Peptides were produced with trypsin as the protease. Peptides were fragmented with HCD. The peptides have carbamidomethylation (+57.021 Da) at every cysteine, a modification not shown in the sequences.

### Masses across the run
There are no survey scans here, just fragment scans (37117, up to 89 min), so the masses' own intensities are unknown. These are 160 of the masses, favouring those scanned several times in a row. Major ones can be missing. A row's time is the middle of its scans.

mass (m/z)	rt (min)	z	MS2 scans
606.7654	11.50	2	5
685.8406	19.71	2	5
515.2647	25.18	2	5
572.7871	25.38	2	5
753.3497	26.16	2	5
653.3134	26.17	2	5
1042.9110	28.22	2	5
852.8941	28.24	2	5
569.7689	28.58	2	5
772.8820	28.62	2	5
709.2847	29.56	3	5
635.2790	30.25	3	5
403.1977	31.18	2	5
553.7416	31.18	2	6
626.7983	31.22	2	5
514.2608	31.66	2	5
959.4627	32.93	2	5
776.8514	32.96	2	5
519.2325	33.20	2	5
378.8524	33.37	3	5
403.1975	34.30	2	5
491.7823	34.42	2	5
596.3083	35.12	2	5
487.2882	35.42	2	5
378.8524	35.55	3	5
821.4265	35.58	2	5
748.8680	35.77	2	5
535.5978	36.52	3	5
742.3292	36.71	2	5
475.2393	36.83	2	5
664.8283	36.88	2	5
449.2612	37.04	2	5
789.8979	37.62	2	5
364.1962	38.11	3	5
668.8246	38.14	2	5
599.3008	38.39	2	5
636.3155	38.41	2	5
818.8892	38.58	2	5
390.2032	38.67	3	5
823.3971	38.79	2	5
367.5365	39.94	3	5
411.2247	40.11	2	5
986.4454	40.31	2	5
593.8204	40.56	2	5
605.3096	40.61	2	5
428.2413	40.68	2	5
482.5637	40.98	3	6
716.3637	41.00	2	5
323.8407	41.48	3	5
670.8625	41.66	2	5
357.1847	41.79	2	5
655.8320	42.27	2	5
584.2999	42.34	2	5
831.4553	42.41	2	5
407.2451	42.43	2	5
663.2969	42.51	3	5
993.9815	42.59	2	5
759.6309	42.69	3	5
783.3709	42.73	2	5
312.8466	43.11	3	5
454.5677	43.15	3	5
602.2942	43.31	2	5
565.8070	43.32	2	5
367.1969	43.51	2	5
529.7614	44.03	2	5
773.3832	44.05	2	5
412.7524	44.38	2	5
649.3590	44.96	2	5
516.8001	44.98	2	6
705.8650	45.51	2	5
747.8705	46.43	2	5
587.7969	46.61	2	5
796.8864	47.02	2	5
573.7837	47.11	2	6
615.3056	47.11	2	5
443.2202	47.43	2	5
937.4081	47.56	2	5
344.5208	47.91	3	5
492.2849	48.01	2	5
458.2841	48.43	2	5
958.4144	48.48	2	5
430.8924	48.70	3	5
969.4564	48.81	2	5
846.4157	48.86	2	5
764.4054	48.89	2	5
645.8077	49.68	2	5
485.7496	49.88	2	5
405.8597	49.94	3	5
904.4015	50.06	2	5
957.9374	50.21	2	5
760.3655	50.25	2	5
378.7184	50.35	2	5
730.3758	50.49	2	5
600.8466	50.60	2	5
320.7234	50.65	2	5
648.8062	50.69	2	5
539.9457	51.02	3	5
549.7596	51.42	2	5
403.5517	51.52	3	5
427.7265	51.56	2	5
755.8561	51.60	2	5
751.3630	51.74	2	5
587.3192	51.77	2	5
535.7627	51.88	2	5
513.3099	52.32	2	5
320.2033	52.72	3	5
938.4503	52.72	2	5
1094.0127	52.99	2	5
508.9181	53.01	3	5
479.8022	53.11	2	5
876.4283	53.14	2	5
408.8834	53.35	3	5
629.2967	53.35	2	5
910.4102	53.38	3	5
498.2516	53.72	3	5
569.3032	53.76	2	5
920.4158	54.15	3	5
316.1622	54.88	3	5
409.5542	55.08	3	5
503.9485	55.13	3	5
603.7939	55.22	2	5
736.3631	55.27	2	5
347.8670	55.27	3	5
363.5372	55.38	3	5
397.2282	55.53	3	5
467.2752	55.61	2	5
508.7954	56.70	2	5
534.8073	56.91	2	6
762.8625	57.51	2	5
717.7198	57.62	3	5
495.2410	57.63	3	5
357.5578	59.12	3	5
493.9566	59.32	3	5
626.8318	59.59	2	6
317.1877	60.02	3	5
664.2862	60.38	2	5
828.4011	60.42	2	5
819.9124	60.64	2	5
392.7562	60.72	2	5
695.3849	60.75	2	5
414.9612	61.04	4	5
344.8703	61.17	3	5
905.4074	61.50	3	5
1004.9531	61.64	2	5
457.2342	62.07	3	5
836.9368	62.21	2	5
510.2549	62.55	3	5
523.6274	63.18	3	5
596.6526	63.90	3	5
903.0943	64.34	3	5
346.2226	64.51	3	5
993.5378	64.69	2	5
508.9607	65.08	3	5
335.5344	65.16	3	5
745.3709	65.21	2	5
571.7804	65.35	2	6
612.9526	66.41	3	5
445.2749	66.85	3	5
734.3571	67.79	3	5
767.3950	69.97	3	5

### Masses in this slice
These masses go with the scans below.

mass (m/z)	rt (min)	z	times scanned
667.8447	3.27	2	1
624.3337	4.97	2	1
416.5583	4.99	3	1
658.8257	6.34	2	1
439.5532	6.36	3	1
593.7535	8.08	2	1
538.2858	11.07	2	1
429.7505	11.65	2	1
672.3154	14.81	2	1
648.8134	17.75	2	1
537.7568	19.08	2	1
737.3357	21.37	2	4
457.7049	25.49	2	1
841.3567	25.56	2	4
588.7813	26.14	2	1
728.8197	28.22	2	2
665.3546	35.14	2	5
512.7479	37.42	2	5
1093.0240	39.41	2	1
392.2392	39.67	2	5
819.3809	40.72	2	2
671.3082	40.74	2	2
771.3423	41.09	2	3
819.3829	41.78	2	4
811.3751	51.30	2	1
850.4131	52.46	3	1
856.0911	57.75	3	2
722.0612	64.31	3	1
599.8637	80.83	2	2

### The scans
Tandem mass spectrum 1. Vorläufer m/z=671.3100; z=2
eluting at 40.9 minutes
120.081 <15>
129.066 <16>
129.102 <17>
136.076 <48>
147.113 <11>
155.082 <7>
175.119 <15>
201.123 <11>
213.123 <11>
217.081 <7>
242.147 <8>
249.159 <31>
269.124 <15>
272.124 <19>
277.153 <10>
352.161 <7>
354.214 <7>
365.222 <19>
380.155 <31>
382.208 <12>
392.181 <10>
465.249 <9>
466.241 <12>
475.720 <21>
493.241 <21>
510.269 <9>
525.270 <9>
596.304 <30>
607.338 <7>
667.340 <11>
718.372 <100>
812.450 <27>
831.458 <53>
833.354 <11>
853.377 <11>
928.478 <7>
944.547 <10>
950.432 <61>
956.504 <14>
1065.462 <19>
Assigned peaks:
mz,ion
175.119,y1+ +R
466.241,y4+ +FSG
853.377,y8+
950.432,y9+ +P
475.720,y9++
1065.462,y10+ +D
277.153,b2+ +YL
392.181,b3+ +D
249.159,a2+
269.124,int. PGN
120.081,imm F
136.076,imm Y
Candidates, best first:
- YLDPGNTDFSGR | very likely

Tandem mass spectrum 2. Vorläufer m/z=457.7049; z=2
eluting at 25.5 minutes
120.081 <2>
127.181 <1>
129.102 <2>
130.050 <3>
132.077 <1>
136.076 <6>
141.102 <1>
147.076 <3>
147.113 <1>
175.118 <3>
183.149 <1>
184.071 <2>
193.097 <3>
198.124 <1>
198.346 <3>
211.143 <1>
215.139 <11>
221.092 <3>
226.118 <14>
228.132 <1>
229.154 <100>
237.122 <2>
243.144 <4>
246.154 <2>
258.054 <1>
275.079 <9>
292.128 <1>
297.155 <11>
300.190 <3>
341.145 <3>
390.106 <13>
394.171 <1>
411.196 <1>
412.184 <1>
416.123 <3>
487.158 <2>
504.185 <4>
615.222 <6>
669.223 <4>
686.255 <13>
Assigned peaks:
mz,ion
229.154,y2+ +PL
300.190,y3+ +A
275.079,b2+ +NC
390.106,b3+ +D
487.158,b4+ +P
615.222,b5+ +Q
686.255,b6+ +A
211.143,y2-H2O+
258.054,b2-NH3+
669.223,b6-NH3+
198.124,int. PQ-CO
226.118,int. PQ
297.155,int. PQA
341.145,int. DPQ
412.184,int. DPQA
Candidates, best first:
- NCDPQAPL | near certain

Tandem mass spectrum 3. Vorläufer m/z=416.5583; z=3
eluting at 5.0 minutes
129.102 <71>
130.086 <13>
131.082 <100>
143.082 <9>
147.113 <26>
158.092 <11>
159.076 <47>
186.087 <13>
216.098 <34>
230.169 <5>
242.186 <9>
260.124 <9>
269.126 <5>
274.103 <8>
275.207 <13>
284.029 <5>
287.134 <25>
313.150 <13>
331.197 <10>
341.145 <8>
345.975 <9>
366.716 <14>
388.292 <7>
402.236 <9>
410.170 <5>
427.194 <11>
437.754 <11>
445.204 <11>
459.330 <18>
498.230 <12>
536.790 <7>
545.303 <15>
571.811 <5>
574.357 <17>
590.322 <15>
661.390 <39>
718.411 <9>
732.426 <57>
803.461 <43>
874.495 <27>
Assigned peaks:
mz,ion
147.113,y1+ +K
275.207,y2+ +K
388.292,y3+ +L
459.330,y4+ +A
230.169,y4++
574.357,y5+ +D
661.390,y6+ +S
331.197,y6++
732.426,y7+ +A
366.716,y7++
803.461,y8+ +A
402.236,y8++
874.495,y9+ +A
437.754,y9++
545.303,y11++ +TN
159.076,b2+ +SA
260.124,b3+ +T
445.204,b5+ +NA
129.102,y1-H2O+
130.086,y1-NH3+
536.790,y11-NH3++
571.811,y12-H2O++
427.194,b5-H2O+
498.230,b6-H2O+
131.082,a2+
143.082,int. AA
158.092,int. NA-CO
186.087,int. NA
216.098,int. TN
242.186,int. LK
269.126,int. ATN-H2O
274.103,int. ASD
287.134,int. ATN
Candidates, best first:
- SATNAAASDALKK | near certain

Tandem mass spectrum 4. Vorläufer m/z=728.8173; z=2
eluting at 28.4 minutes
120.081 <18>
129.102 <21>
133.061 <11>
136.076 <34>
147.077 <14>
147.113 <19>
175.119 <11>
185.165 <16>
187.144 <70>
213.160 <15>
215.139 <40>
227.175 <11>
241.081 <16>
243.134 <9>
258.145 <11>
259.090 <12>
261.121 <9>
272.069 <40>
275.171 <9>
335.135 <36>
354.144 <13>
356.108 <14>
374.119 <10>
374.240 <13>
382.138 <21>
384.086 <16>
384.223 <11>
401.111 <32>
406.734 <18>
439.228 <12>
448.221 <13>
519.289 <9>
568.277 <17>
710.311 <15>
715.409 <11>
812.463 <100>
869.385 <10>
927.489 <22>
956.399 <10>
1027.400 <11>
Assigned peaks:
mz,ion
147.113,y1+ +K
275.171,y2+ +Q
374.240,y3+ +V
715.409,y7+
812.463,y8+ +P
406.734,y8++
927.489,y9+ +D
272.069,b2+ +CQ[Ammonia-loss]
401.111,b3+ +E
129.102,y1-H2O+
258.145,y2-NH3+
384.086,b3-NH3+
356.108,int. EED-H2O
374.119,int. EED
384.223,int. ANVV
439.228,int. PGANV
Candidates, best first:
- CQ[Ammonia-loss]EEDPGANVVQK | toss-up

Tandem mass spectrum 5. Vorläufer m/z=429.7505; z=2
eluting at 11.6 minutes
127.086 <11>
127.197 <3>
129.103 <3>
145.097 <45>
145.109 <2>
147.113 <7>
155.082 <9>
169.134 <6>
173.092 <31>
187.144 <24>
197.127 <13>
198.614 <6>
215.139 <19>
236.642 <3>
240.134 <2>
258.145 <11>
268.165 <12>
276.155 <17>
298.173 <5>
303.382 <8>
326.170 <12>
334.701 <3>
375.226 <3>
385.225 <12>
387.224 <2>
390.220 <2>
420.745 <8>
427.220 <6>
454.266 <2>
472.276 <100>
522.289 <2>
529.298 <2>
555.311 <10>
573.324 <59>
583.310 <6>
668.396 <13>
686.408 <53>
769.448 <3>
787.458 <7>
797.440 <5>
Assigned peaks:
mz,ion
147.113,y1+ +K
276.155,y2+ +E
375.226,y3+ +V
472.276,y4+ +P
236.642,y4++
573.324,y5+ +T
686.408,y6+ +L
787.458,y7+ +T
173.092,b2+ +AT
387.224,b4+ +LT
129.103,y1-H2O+
258.145,y2-H2O+
454.266,y4-H2O+
555.311,y5-H2O+
668.396,y6-H2O+
334.701,y6-H2O++
769.448,y7-H2O+
385.225,y7-H2O++
155.082,b2-H2O+
268.165,b3-H2O+
145.097,a2+
420.745,prec-H2O++
169.134,int. PV-CO
187.144,int. TL-CO
197.127,int. PV
215.139,int. TL
298.173,int. TPV
326.170,int. PVE
427.220,int. TPVE
Candidates, best first:
- ATLTPVEK | near certain

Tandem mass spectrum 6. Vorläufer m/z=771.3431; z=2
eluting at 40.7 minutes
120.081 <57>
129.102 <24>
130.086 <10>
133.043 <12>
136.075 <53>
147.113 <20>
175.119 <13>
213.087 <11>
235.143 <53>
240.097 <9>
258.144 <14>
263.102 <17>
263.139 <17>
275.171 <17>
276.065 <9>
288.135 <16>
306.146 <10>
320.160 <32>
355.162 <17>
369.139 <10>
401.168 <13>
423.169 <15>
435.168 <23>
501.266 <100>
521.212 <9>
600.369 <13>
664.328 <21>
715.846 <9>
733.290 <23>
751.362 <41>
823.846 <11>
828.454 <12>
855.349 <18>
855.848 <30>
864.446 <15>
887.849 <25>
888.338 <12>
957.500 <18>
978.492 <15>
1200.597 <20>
Assigned peaks:
mz,ion
147.113,y1+ +K
275.171,y2+ +Q
501.266,y4+ +PE
664.328,y5+ +Y
751.362,y6+ +S
864.446,y7+ +L
978.492,y8+ +N
129.102,y1-H2O+
130.086,y1-NH3+
258.144,y2-NH3+
263.102,int. DF
355.162,int. PEQ
120.081,imm F
136.075,imm Y
Candidates, best first:
- GDFDENLSYPEQK | near certain

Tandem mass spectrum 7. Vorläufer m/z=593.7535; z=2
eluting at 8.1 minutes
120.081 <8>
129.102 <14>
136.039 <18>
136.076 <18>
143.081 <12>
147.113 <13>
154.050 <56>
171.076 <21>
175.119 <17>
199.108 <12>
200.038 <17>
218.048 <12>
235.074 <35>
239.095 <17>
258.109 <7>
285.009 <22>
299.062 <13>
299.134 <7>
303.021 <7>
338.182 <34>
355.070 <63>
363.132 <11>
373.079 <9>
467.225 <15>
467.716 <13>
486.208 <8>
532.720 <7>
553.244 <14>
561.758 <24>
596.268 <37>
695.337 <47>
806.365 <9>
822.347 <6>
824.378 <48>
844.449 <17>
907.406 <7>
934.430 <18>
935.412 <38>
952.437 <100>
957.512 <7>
Assigned peaks:
mz,ion
175.119,y1+ +R
338.182,y2+ +Y
467.225,y3+ +E
596.268,y4+ +E
695.337,y5+ +V
824.378,y6+ +E
952.437,y7+ +Q
235.074,b2+ +SM[Oxidation]
363.132,b3+ +Q
806.365,y6-H2O+
934.430,y7-H2O+
935.412,y7-NH3+
467.716,y7-H2O++
171.076,b2-CH4SO+
299.134,b3-CH4SO+
561.758,prec-CH4SO++
258.109,int. QE
136.076,imm Y
Candidates, best first:
- SM[Oxidation]QEVEEYR | near certain

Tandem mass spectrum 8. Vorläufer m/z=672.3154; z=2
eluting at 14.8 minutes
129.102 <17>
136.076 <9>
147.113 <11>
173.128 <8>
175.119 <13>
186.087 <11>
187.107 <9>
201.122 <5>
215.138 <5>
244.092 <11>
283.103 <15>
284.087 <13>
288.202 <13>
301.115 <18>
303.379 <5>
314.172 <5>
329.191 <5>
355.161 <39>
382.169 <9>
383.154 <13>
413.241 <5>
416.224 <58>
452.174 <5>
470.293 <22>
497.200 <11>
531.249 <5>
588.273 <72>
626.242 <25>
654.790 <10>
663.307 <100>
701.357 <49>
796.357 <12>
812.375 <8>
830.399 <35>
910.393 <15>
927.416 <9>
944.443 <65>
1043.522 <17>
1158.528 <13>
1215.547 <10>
Assigned peaks:
mz,ion
175.119,y1+ +R
329.191,y3+ +GP
416.224,y4+ +S
531.249,y5+ +D
588.273,y6+ +G
701.357,y7+ +L
830.399,y8+ +E
944.443,y9+ +N
1158.528,y11+ +DV
1215.547,y12+ +G
186.087,b2+ +QG
301.115,b3+ +D
927.416,y9-NH3+
283.103,b3-H2O+
284.087,b3-NH3+
382.169,b4-H2O+
383.154,b4-NH3+
497.200,b5-NH3+
626.242,b6-NH3+
910.393,b9-H2O+
663.307,prec-H2O++
244.092,int. NE
Candidates, best first:
- QGDVNELGDSGPR | near certain

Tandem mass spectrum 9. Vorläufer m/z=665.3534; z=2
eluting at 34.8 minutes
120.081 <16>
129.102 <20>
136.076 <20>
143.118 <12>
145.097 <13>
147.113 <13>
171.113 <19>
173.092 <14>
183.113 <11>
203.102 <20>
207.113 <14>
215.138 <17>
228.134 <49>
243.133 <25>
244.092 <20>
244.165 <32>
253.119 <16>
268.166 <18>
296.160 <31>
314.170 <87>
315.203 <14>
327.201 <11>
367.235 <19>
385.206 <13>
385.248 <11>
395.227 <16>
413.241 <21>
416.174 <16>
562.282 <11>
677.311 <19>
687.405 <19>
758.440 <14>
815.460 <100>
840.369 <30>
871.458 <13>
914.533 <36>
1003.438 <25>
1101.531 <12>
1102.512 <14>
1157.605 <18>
Assigned peaks:
mz,ion
147.113,y1+ +K
244.165,y2+ +P
315.203,y3+ +A
687.405,y7+
758.440,y8+ +A
815.460,y9+ +G
914.533,y10+ +V
1157.605,y13+ +GGE
173.092,b2+ +AT
416.174,b5+ +GGE
129.102,y1-H2O+
145.097,a2+
228.134,int. VGA
244.092,int. GGE
Candidates, best first:
- ATGGEVGATSALAPK | near certain

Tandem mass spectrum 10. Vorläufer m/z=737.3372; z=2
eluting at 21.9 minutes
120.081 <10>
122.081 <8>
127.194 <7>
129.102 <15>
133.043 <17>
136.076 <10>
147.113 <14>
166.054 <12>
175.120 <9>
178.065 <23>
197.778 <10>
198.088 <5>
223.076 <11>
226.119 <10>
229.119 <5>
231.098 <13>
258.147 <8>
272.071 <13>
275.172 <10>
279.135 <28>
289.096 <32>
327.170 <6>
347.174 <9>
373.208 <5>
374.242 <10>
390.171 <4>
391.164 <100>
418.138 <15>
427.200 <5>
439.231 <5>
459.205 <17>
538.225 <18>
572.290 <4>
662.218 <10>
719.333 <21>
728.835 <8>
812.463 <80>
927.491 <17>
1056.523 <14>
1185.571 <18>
Assigned peaks:
mz,ion
147.113,y1+ +K
275.172,y2+ +Q
374.242,y3+ +V
812.463,y8+
927.491,y9+ +D
1056.523,y10+ +E
1185.571,y11+ +E
289.096,b2+ +CQ
418.138,b3+ +E
662.218,b5+ +ED
129.102,y1-H2O+
258.147,y2-NH3+
272.071,b2-NH3+
133.043,a1+
728.835,prec-NH3++
226.119,int. PGA
439.231,int. PGANV
Candidates, best first:
- CQEEDPGANVVQK | near certain

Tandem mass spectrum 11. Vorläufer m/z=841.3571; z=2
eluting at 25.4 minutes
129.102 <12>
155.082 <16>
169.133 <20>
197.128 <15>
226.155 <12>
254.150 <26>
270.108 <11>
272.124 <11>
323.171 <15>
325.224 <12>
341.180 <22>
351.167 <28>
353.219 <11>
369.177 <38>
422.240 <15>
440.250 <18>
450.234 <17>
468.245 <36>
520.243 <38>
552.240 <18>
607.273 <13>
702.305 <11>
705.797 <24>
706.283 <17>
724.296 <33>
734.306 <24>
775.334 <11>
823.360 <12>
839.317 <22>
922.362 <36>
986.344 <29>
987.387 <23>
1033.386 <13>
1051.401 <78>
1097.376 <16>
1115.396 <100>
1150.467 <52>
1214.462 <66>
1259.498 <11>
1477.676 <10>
Assigned peaks:
mz,ion
552.240,y4+
724.296,y6+ +GD
839.317,y7+ +D
986.344,y8+ +M[Oxidation]
1115.396,y9+ +E
1214.462,y10+ +V
705.797,y12++ +PV
734.306,y13++ +G
272.124,b3+ +VDG
369.177,b4+ +P
468.245,b5+ +V
1259.498,b12+
706.283,y6-H2O+
1051.401,y9-CH4SO+
1097.376,y9-H2O+
1150.467,y10-CH4SO+
702.305,y13-CH4SO++
351.167,b4-H2O+
450.234,b5-H2O+
341.180,a4+
440.250,a5+
155.082,int. GP
169.133,int. PV-CO
197.128,int. PV
254.150,int. GPV
270.108,int. DGP
353.219,int. GPVV
Candidates, best first:
- VDGPVVEM[Oxidation]DGDEM[Oxidation]TR | near certain

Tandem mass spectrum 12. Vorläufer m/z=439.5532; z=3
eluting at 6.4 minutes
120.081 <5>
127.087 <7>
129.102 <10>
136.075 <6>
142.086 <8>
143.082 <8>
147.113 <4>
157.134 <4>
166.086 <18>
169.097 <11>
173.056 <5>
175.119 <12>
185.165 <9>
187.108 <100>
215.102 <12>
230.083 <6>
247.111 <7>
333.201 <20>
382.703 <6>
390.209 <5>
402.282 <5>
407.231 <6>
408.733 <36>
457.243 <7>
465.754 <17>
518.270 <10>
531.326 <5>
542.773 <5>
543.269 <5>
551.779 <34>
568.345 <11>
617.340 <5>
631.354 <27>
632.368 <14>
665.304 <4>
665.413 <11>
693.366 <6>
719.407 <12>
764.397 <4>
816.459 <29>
Assigned peaks:
mz,ion
175.119,y1+ +R
402.282,y3+ +KV
531.326,y4+ +E
632.368,y5+ +T
719.407,y6+ +S
816.459,y7+ +P
408.733,y7++
465.754,y8++ +N
551.779,y10++ +GD
215.102,b2+ +DV
457.243,y8-NH3++
542.773,y10-H2O++
543.269,y10-NH3++
187.108,a2+
173.056,int. GD
Candidates, best first:
- DVGDNPSTEKVR | near certain

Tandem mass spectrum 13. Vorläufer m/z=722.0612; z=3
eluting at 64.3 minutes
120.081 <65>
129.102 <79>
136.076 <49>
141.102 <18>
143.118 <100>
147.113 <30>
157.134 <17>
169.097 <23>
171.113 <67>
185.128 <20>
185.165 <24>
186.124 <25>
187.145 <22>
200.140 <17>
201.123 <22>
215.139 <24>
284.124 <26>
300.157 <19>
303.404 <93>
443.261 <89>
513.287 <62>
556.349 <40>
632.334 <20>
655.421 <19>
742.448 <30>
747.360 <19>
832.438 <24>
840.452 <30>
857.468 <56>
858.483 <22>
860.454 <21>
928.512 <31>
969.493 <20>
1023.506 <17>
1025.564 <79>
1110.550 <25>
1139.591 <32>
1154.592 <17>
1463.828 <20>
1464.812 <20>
Assigned peaks:
mz,ion
147.113,y1+ +K
443.261,y5+
556.349,y6+ +L
655.421,y7+ +V
742.448,y8+ +S
857.468,y9+ +D
928.512,y10+ +A
1025.564,y11+ +P
513.287,y11++
1154.592,y12+ +E
1463.828,y15+ +PLV
171.113,b2+ +AV
300.157,b3+ +E
1139.591,b11+
129.102,y1-H2O+
200.140,y2-H2O+
201.123,y2-NH3+
840.452,y9-NH3+
143.118,a2+
141.102,int. PA-CO
169.097,int. PA
186.124,int. GK
284.124,int. PAD
Candidates, best first:
- AVESEGKPLVEPADSVLPAGAK | very likely

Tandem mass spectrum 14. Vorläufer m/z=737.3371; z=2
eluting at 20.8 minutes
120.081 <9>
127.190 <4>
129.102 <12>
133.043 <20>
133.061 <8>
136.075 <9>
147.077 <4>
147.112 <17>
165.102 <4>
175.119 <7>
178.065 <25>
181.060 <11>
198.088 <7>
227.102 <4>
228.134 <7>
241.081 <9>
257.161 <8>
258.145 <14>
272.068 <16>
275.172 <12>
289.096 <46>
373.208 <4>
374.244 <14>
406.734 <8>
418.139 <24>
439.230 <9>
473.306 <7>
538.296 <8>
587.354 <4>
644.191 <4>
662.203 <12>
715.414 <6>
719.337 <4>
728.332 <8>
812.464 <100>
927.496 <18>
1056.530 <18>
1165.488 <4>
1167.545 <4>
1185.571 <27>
The same precursor as scan 10. Shared peaks include scan 10's b5+, y1+, y2+, y3+, y8+, y9+, y10+ and y11+.
Assigned peaks:
mz,ion
147.112,y1+ +K
275.172,y2+ +Q
374.244,y3+ +V
473.306,y4+ +V
587.354,y5+ +N
715.414,y7+ +GA
812.464,y8+ +P
406.734,y8++
927.496,y9+ +D
1056.530,y10+ +E
1185.571,y11+ +E
289.096,b2+ +CQ
418.139,b3+ +E
662.203,b5+ +ED
129.102,y1-H2O+
257.161,y2-H2O+
258.145,y2-NH3+
272.068,b2-NH3+
644.191,b5-H2O+
133.043,a1+
728.332,prec-H2O++
228.134,int. VQ
439.230,int. PGANV
538.296,int. PGANVV
Candidates, best first:
- CQEEDPGANVVQK | near certain

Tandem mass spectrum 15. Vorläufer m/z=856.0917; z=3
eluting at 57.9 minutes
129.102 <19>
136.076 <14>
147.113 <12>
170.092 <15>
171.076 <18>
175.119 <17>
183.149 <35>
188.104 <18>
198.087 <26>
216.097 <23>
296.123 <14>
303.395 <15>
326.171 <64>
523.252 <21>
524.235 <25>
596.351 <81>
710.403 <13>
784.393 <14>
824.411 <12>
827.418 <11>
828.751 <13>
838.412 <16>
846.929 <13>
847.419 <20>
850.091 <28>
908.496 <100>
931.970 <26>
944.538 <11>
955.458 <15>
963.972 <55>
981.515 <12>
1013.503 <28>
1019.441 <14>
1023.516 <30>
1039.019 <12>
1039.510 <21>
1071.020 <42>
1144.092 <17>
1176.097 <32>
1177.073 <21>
Assigned peaks:
mz,ion
175.119,y1+ +R
596.351,y5+
710.403,y6+ +N
908.496,y8+ +PT
1023.516,y9+ +D
827.418,y14++
963.972,y17++ +GTD
1013.503,y18++ +V
1071.020,y19++ +D
1176.097,y21++ +PI
784.393,y21+++
216.097,b2+ +QS
931.970,y17-CH4SO++
955.458,y17-NH3++
1039.019,y19-CH4SO++
1144.092,y21-CH4SO++
198.087,b2-H2O+
296.123,b3-NH3+
523.252,b5-H2O+
524.235,b5-NH3+
188.104,a2+
850.091,prec-H2O+++
326.171,int. PID
Candidates, best first:
- QSPIDVGTDQVM[Oxidation]QKDPTNPPNLR | very likely

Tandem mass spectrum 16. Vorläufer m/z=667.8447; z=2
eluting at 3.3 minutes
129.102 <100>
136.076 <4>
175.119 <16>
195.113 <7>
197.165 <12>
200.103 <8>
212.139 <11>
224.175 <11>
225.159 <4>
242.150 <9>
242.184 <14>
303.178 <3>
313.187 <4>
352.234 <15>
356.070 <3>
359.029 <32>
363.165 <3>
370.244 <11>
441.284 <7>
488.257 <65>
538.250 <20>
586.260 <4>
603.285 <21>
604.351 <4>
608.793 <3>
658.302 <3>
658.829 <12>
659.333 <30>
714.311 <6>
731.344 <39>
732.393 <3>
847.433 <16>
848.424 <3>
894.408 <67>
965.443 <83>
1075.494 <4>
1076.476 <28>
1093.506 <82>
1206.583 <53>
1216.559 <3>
Assigned peaks:
mz,ion
175.119,y1+ +R
303.178,y2+ +Q
488.257,y4+ +GQ
603.285,y5+ +D
731.344,y6+ +Q
894.408,y7+ +Y
965.443,y8+ +A
1093.506,y9+ +Q
1206.583,y10+ +L
242.184,b2+ +KL
370.244,b3+ +Q
441.284,b4+ +A
604.351,b5+ +Y
732.393,b6+ +Q
847.433,b7+ +D
586.260,y5-NH3+
714.311,y6-NH3+
1075.494,y9-H2O+
1076.476,y9-NH3+
538.250,y9-H2O++
224.175,b2-H2O+
225.159,b2-NH3+
352.234,b3-H2O+
658.829,prec-H2O++
659.333,prec-NH3++
200.103,int. QA
242.150,int. LQ
313.187,int. LQA
363.165,int. QAY
136.076,imm Y
Candidates, best first:
- KLQAYQDGQQR | near certain

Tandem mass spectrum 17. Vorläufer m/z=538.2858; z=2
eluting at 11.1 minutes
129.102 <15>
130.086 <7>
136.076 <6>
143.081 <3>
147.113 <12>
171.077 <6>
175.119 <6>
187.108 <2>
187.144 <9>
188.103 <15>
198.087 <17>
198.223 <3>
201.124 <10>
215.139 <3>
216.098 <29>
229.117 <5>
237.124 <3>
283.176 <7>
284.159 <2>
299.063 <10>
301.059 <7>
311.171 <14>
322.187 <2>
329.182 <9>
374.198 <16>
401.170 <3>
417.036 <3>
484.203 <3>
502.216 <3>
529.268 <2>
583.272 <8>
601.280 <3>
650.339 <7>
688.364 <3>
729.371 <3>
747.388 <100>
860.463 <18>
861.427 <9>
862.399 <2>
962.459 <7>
Assigned peaks:
mz,ion
147.113,y1+ +K
650.339,y6+
747.388,y7+ +P
374.198,y7++
216.098,b2+ +NT
329.182,b3+ +L
129.102,y1-H2O+
130.086,y1-NH3+
729.371,y7-H2O+
198.087,b2-H2O+
311.171,b3-H2O+
583.272,b6-NH3+
188.103,a2+
187.144,int. TL-CO
201.124,int. TV
215.139,int. TL
502.216,int. PSSET
601.280,int. PSSETV
Candidates, best first:
- NTLPSSETVK | likely

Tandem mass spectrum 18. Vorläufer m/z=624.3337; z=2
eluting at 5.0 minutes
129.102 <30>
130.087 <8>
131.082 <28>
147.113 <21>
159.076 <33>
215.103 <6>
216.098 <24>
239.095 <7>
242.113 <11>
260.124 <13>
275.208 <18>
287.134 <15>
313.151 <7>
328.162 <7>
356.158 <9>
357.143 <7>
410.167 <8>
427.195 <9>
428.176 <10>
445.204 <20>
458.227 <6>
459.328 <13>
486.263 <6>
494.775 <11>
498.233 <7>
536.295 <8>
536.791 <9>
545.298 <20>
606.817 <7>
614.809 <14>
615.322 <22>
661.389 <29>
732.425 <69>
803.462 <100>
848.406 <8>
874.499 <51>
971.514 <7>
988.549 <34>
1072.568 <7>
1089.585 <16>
Same neutral mass as scan 3, at another charge and at about the same time. Shared peaks include that scan's y1+, y2+, y4+, y6+, y7+, y8+, y9+ and y11++.
Assigned peaks:
mz,ion
147.113,y1+ +K
275.208,y2+ +K
459.328,y4+ +AL
661.389,y6+ +SD
732.425,y7+ +A
803.462,y8+ +A
874.499,y9+ +A
988.549,y10+ +N
494.775,y10++
1089.585,y11+ +T
545.298,y11++
159.076,b2+ +SA
260.124,b3+ +T
445.204,b5+ +NA
129.102,y1-H2O+
130.087,y1-NH3+
971.514,y10-NH3+
486.263,y10-NH3++
1072.568,y11-NH3+
536.295,y11-H2O++
536.791,y11-NH3++
242.113,b3-H2O+
356.158,b4-H2O+
357.143,b4-NH3+
427.195,b5-H2O+
428.176,b5-NH3+
498.233,b6-H2O+
131.082,a2+
615.322,prec-H2O++
216.098,int. TN
287.134,int. ATN
328.162,int. NAAA
Candidates, best first:
- SATNAAASDALKK | near certain

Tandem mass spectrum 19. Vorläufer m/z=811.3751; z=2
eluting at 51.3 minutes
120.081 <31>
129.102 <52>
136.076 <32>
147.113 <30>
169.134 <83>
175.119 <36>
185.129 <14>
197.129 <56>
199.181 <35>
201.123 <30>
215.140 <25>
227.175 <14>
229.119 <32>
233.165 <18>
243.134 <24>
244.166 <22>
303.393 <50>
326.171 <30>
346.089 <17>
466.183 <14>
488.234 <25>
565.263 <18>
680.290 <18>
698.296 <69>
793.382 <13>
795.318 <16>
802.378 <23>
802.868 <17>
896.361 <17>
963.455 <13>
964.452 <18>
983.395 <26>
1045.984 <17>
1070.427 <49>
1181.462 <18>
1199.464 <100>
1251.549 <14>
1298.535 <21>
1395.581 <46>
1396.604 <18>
Assigned peaks:
mz,ion
175.119,y1+ +R
466.183,y3+ +CM
565.263,y4+ +V
680.290,y5+ +D
795.318,y6+ +D
896.361,y7+ +T
983.395,y8+ +S
1070.427,y9+ +S
1199.464,y10+ +E
1298.535,y11+ +V
1395.581,y12+ +P
698.296,y12++
227.175,b2+ +II
1181.462,y10-H2O+
199.181,a2+
802.378,prec-H2O++
802.868,prec-NH3++
169.134,int. PV-CO
197.129,int. PV
201.123,int. VE-CO
229.119,int. VE
326.171,int. PVE
Candidates, best first:
- IIPVESSTDDVCMR | very likely

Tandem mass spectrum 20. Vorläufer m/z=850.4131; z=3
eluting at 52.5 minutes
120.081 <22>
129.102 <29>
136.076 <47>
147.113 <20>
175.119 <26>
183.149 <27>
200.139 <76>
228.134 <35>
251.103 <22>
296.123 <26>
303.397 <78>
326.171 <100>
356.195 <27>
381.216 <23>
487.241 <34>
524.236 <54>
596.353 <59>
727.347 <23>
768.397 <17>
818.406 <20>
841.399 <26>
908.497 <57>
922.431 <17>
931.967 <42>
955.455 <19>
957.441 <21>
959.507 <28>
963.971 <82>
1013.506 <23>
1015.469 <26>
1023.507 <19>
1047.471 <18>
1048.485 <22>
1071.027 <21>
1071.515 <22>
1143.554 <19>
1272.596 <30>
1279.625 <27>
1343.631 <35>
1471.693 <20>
Against scan 15, this peptide measures about 17.04 Da lighter. Recurring here: scan 15's y1+, y5+, y8+, y17++, y18++ and y19++.
Assigned peaks:
mz,ion
175.119,y1+ +R
596.353,y5+
908.497,y8+ +PTN
963.971,y17++
1013.506,y18++ +V
1071.027,y19++ +D
296.123,b3+ +[Gln->pyro-Glu]-QSP
524.236,b5+ +ID
931.967,y17-CH4SO++
955.455,y17-NH3++
326.171,int. PID
Candidates, best first:
- [Gln->pyro-Glu]-QSPIDVGTDQVM[Oxidation]QKDPTNPPNLR | very likely

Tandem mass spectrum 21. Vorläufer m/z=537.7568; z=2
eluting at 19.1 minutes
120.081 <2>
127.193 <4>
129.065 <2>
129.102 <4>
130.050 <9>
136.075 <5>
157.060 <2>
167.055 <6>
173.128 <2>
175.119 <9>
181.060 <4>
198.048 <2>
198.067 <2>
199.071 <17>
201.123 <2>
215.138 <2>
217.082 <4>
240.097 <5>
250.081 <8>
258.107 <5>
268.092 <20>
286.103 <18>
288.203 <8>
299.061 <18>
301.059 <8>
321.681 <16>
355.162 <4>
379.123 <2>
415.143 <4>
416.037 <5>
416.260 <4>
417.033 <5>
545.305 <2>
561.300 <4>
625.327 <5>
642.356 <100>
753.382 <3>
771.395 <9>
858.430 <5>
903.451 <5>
Assigned peaks:
mz,ion
175.119,y1+ +R
288.203,y2+ +L
416.260,y3+ +Q
545.305,y4+ +E
642.356,y5+ +P
321.681,y5++
771.395,y6+ +E
858.430,y7+ +S
130.050,b1+ +[Acetyl]-S
217.082,b2+ +S
625.327,y5-NH3+
753.382,y6-H2O+
199.071,b2-H2O+
286.103,b3-H2O+
415.143,b4-H2O+
240.097,int. EQ-H2O
258.107,int. EQ
355.162,int. PEQ
Candidates, best first:
- [Acetyl]-SSSEPEQLR | near certain

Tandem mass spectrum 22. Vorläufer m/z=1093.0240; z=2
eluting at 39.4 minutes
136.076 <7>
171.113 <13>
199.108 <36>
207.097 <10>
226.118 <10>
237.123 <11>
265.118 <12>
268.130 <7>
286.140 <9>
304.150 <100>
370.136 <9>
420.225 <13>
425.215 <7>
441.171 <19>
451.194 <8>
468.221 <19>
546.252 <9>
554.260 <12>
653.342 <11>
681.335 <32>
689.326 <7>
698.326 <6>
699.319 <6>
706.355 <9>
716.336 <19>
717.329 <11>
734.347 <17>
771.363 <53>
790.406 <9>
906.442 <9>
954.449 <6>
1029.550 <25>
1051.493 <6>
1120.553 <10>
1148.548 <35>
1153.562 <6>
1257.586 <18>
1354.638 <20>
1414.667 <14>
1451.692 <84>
Assigned peaks:
mz,ion
207.097,y2+ +TS
304.150,y3+ +P
546.252,y7+
771.363,y9+ +PQ
1257.586,y15+
1354.638,y16+ +P
1451.692,y17+ +P
734.347,b8+
1153.562,b13+
1414.667,b16+ +GGF
286.140,y3-H2O+
716.336,b8-H2O+
706.355,a8+
171.113,int. PT-CO
199.108,int. PT
226.118,int. PQ
420.225,int. PPPGA
468.221,int. PQGGGA
136.076,imm Y
Candidates, best first:
- LYQGSGGAPPPGAGGFPQGGGAPTS | very likely

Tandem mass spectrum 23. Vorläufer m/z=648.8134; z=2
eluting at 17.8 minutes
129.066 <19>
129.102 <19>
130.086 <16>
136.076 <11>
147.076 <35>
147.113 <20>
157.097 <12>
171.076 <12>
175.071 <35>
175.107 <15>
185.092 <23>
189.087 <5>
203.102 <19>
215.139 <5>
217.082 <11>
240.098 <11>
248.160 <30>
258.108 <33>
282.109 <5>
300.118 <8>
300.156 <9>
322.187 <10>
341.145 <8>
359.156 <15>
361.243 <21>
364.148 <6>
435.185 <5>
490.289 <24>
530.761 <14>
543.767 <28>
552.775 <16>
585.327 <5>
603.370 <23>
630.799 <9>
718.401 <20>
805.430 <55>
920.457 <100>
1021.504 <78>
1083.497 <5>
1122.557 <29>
Assigned peaks:
mz,ion
147.113,y1+ +K
248.160,y2+ +T
361.243,y3+ +L
490.289,y4+ +E
603.370,y5+ +I
718.401,y6+ +D
805.430,y7+ +S
920.457,y8+ +D
1021.504,y9+ +T
1122.557,y10+ +T
175.071,b2+ +SS
129.102,y1-H2O+
130.086,y1-NH3+
552.775,y10-H2O++
258.108,b3-H2O+
359.156,b4-H2O+
147.076,a2+
171.076,int. ST-H2O
175.107,int. TT-CO
185.092,int. TT-H2O
189.087,int. ST
203.102,int. TT
215.139,int. LT
217.082,int. TD
Candidates, best first:
- SSTTDSDIELTK | near certain

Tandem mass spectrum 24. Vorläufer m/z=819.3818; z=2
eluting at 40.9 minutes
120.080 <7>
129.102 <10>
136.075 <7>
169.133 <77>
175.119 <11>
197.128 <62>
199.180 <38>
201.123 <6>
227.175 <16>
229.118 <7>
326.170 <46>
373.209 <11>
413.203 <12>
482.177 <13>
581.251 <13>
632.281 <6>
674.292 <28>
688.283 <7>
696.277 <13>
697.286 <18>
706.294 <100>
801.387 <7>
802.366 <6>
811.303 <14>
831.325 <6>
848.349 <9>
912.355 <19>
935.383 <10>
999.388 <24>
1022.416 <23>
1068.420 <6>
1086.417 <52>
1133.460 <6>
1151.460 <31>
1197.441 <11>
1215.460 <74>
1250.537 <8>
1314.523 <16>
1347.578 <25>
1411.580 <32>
Compared with scan 19, this peptide measures about 16.01 Da heavier. Recurring here: that scan's b2+ and y1+. Moved by the same mass: that scan's y7+ to 912.355, y8+ to 999.388, y9+ to 1086.417, y10+ to 1215.460, y11+ to 1314.523.
Assigned peaks:
mz,ion
175.119,y1+ +R
581.251,y4+ +VCM[Oxidation]
696.277,y5+ +D
811.303,y6+ +D
912.355,y7+ +T
999.388,y8+ +S
1086.417,y9+ +S
1215.460,y10+ +E
1314.523,y11+ +V
1411.580,y12+ +P
706.294,y12++
227.175,b2+ +II
632.281,y5-CH4SO+
848.349,y7-CH4SO+
935.383,y8-CH4SO+
1022.416,y9-CH4SO+
1151.460,y10-CH4SO+
1197.441,y10-H2O+
1250.537,y11-CH4SO+
1347.578,y12-CH4SO+
674.292,y12-CH4SO++
697.286,y12-H2O++
199.180,a2+
169.133,int. PV-CO
197.128,int. PV
201.123,int. VE-CO
229.118,int. VE
326.170,int. PVE
413.203,int. PVES
Candidates, best first:
- IIPVESSTDDVCM[Oxidation]R | near certain

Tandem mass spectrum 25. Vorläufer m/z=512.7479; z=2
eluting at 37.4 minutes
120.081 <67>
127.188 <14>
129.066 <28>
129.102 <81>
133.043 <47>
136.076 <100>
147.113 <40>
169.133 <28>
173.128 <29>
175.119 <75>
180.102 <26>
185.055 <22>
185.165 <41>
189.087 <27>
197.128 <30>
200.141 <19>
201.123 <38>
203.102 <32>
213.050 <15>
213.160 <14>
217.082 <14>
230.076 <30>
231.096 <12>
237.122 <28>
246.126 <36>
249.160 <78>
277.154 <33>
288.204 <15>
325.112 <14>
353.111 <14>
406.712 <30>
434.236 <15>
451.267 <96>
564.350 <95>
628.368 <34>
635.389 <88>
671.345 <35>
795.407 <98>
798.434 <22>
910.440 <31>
Assigned peaks:
mz,ion
175.119,y1+ +R
288.204,y2+ +I
451.267,y3+ +Y
564.350,y4+ +I
635.389,y5+ +A
230.076,b2+ +DN
434.236,y3-NH3+
213.050,b2-NH3+
133.043,imm C(cam)
136.076,imm Y
Candidates, best first:
- DNCAIYIR | near certain

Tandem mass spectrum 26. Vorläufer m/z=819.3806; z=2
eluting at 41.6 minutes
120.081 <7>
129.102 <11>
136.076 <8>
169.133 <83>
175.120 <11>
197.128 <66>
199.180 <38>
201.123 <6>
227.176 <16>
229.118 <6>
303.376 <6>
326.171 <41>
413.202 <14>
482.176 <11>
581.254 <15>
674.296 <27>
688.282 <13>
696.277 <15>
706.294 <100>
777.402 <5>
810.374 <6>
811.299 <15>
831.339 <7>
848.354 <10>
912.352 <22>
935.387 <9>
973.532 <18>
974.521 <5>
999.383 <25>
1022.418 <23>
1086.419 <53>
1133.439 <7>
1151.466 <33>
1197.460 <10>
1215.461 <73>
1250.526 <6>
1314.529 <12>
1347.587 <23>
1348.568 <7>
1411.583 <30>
Same precursor as scan 24. Recurring here: scan 24's y6+, y7+, y8+, y9+, y10+, y11+, y12+ and y12++.
Assigned peaks:
mz,ion
175.120,y1+ +R
581.254,y4+ +VCM[Oxidation]
696.277,y5+ +D
811.299,y6+ +D
912.352,y7+ +T
999.383,y8+ +S
1086.419,y9+ +S
1215.461,y10+ +E
1314.529,y11+ +V
1411.583,y12+ +P
706.294,y12++
227.176,b2+ +II
848.354,y7-CH4SO+
935.387,y8-CH4SO+
1022.418,y9-CH4SO+
1151.466,y10-CH4SO+
1197.460,y10-H2O+
1250.526,y11-CH4SO+
1347.587,y12-CH4SO+
674.296,y12-CH4SO++
199.180,a2+
810.374,prec-H2O++
169.133,int. PV-CO
197.128,int. PV
201.123,int. VE-CO
229.118,int. VE
326.171,int. PVE
413.202,int. PVES
Candidates, best first:
- IIPVESSTDDVCM[Oxidation]R | near certain

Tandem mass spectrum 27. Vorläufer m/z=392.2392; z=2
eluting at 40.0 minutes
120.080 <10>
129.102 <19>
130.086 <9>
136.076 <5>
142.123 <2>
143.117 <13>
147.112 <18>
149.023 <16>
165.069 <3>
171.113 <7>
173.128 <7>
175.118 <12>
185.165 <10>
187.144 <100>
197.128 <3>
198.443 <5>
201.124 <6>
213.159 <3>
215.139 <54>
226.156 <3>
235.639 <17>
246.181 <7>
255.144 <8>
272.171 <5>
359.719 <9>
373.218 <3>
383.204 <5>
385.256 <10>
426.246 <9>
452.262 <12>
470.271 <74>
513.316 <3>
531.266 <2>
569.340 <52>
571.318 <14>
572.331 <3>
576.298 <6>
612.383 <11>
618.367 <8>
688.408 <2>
Assigned peaks:
mz,ion
175.118,y1+ +R
272.171,y2+ +P
373.218,y3+ +T
470.271,y4+ +P
235.639,y4++
569.340,y5+ +V
215.139,b2+ +TI
255.144,y2-NH3+
452.262,y4-H2O+
197.128,b2-H2O+
187.144,a2+
185.165,int. IV-CO
213.159,int. IV
Candidates, best first:
- TIVPTPR | near certain

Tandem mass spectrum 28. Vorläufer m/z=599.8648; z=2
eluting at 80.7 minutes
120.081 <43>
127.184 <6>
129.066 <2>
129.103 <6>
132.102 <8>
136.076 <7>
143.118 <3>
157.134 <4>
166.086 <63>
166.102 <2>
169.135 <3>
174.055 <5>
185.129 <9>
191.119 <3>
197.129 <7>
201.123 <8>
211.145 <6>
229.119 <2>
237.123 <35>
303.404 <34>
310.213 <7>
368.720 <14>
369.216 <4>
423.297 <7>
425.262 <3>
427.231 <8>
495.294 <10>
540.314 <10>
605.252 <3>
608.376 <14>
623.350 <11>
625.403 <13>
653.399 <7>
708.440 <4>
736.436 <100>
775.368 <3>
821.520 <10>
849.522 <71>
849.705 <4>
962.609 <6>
Assigned peaks:
mz,ion
166.086,y1+ +F
237.123,y2+ +A
211.145,b2+ +LP
310.213,b3+ +V
423.297,b4+ +L
608.376,b7+ +GGA
736.436,b8+ +Q
849.522,b9+ +I
962.609,b10+ +I
708.440,a8+
821.520,a9+
129.066,int. GA
157.134,int. IA-CO
169.135,int. PV-CO
185.129,int. IA
197.129,int. PV
495.294,int. PVLGGA
120.081,imm F
Candidates, best first:
- LPVLGGAQIIAF | toss-up
- IPVLGGAQIIAF | toss-up
These differ only by I and L, which have the same mass.

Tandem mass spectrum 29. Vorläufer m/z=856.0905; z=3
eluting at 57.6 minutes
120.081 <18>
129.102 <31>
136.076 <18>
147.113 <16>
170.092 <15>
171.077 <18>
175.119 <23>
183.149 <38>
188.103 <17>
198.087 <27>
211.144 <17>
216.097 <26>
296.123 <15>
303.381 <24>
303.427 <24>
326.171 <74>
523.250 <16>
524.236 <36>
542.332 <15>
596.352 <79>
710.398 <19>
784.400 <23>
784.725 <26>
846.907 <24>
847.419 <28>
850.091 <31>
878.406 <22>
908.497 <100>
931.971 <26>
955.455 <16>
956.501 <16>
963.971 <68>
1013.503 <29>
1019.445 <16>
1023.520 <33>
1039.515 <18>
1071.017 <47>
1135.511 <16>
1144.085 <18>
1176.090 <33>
Same precursor as scan 15 and at about the same time. Shared peaks include scan 15's y5+, y6+, y8+, y9+, y17++, y18++, y19++ and y21++.
Assigned peaks:
mz,ion
175.119,y1+ +R
596.352,y5+
710.398,y6+ +N
908.497,y8+ +PT
1023.520,y9+ +D
963.971,y17++
1013.503,y18++ +V
1071.017,y19++ +D
1176.090,y21++ +PI
216.097,b2+ +QS
878.406,b16++
931.971,y17-CH4SO++
955.455,y17-NH3++
1144.085,y21-CH4SO++
198.087,b2-H2O+
296.123,b3-NH3+
523.250,b5-H2O+
524.236,b5-NH3+
188.103,a2+
850.091,prec-H2O+++
183.149,int. PI-CO
211.144,int. PI
326.171,int. PID
Candidates, best first:
- QSPIDVGTDQVM[Oxidation]QKDPTNPPNLR | very likely

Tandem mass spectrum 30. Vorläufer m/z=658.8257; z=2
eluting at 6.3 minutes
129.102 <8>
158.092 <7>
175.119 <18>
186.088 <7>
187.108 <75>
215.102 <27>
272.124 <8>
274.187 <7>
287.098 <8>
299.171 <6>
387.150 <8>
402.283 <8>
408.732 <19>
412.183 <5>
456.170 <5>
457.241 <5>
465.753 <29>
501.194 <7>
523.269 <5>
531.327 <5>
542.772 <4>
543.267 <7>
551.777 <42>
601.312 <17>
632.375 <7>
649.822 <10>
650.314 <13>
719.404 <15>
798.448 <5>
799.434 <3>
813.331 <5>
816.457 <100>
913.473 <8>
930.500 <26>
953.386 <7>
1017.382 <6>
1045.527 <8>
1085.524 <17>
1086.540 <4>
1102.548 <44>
Same neutral mass as scan 12, in a different charge state and at about the same time. Recurring here: scan 12's y3+, y4+, y5+, y6+, y7+, y7++, y8++ and y10++.
Assigned peaks:
mz,ion
175.119,y1+ +R
274.187,y2+ +V
402.283,y3+ +K
531.327,y4+ +E
632.375,y5+ +T
719.404,y6+ +S
816.457,y7+ +P
408.732,y7++
930.500,y8+ +N
465.753,y8++
1045.527,y9+ +D
523.269,y9++
1102.548,y10+ +G
551.777,y10++
601.312,y11++ +V
215.102,b2+ +DV
272.124,b3+ +G
387.150,b4+ +D
501.194,b5+ +N
158.092,y1-NH3+
798.448,y7-H2O+
799.434,y7-NH3+
913.473,y8-NH3+
457.241,y8-NH3++
1085.524,y10-NH3+
542.772,y10-H2O++
543.267,y10-NH3++
187.108,a2+
649.822,prec-H2O++
650.314,prec-NH3++
287.098,int. GDN
Candidates, best first:
- DVGDNPSTEKVR | near certain

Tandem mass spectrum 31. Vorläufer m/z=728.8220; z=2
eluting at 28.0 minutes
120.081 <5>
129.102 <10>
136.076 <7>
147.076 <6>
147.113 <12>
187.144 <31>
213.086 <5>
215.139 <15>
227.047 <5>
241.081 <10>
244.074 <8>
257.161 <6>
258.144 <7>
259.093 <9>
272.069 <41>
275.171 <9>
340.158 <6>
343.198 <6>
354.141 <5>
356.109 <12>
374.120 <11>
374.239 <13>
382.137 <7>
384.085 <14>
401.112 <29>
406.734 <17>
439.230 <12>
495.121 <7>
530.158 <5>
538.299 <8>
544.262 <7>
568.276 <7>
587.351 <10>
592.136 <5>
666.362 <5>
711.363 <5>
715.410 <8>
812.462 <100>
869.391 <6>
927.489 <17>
Compared with scan 14, this peptide measures about 17.03 Da lighter. The peaks in common include that scan's y1+, y2+, y3+, y5+, y7+, y8+, y8++ and y9+. Shifted by that mass: that scan's b2+ to 272.069, b3+ to 401.112.
Assigned peaks:
mz,ion
147.113,y1+ +K
275.171,y2+ +Q
374.239,y3+ +V
587.351,y5+ +NV
715.410,y7+ +GA
812.462,y8+ +P
406.734,y8++
927.489,y9+ +D
272.069,b2+ +CQ[Ammonia-loss]
401.112,b3+ +E
530.158,b4+ +E
129.102,y1-H2O+
257.161,y2-H2O+
258.144,y2-NH3+
384.085,b3-NH3+
244.074,a2+
213.086,int. DP
241.081,int. Q[Ammonia-loss]E
259.093,int. EE
356.109,int. EED-H2O
374.120,int. EED
439.230,int. PGANV
538.299,int. PGANVV
Candidates, best first:
- CQ[Ammonia-loss]EEDPGANVVQK | likely

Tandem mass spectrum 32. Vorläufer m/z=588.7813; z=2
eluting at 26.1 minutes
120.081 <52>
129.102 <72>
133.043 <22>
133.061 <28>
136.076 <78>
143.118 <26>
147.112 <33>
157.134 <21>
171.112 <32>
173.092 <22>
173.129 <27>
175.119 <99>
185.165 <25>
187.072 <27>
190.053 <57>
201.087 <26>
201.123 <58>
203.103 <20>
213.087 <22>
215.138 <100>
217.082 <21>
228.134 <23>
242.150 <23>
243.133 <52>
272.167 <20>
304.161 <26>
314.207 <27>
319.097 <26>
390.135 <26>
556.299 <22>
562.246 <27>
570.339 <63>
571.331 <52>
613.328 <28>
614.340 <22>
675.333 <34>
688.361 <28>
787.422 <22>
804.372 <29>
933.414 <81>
Assigned peaks:
mz,ion
147.112,y1+ +K
688.361,y6+
787.422,y7+ +V
190.053,b1+ +[Acetyl]-M[Oxidation]
319.097,b2+ +E
390.135,b3+ +A
129.102,y1-H2O+
Candidates, best first:
- [Acetyl]-M[Oxidation]EAVIEANNK | likely
- LEELEEEER at M+1 | long shot
More than one peptide fits the precursor and some of the fragments.

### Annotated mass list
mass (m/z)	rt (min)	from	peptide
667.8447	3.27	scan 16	KLQAYQDGQQR
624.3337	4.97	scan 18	SATNAAASDALKK
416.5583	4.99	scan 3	SATNAAASDALKK
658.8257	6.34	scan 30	DVGDNPSTEKVR
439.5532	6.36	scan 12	DVGDNPSTEKVR
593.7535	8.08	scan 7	SM[Oxidation]QEVEEYR
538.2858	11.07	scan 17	NTLPSSETVK (uncertain)
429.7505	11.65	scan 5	ATLTPVEK
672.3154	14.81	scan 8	QGDVNELGDSGPR
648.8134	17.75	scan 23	SSTTDSDIELTK
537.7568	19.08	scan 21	[Acetyl]-SSSEPEQLR
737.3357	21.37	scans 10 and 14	CQEEDPGANVVQK
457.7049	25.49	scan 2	NCDPQAPL
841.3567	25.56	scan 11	VDGPVVEM[Oxidation]DGDEM[Oxidation]TR
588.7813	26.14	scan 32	[Acetyl]-M[Oxidation]EAVIEANNK (uncertain)
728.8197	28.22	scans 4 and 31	CQ[Ammonia-loss]EEDPGANVVQK (uncertain)
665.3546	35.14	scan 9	ATGGEVGATSALAPK
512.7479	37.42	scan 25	DNCAIYIR
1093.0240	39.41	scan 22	LYQGSGGAPPPGAGGFPQGGGAPTS
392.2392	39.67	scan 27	TIVPTPR
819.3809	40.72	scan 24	IIPVESSTDDVCM[Oxidation]R
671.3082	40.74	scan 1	YLDPGNTDFSGR
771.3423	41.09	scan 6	GDFDENLSYPEQK
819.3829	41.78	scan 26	IIPVESSTDDVCM[Oxidation]R
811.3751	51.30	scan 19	IIPVESSTDDVCMR
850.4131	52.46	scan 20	[Gln->pyro-Glu]-QSPIDVGTDQVM[Oxidation]QKDPTNPPNLR
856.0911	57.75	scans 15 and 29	QSPIDVGTDQVM[Oxidation]QKDPTNPPNLR
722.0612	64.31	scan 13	AVESEGKPLVEPADSVLPAGAK
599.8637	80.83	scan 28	LPVLGGAQIIAF (I or L uncertain)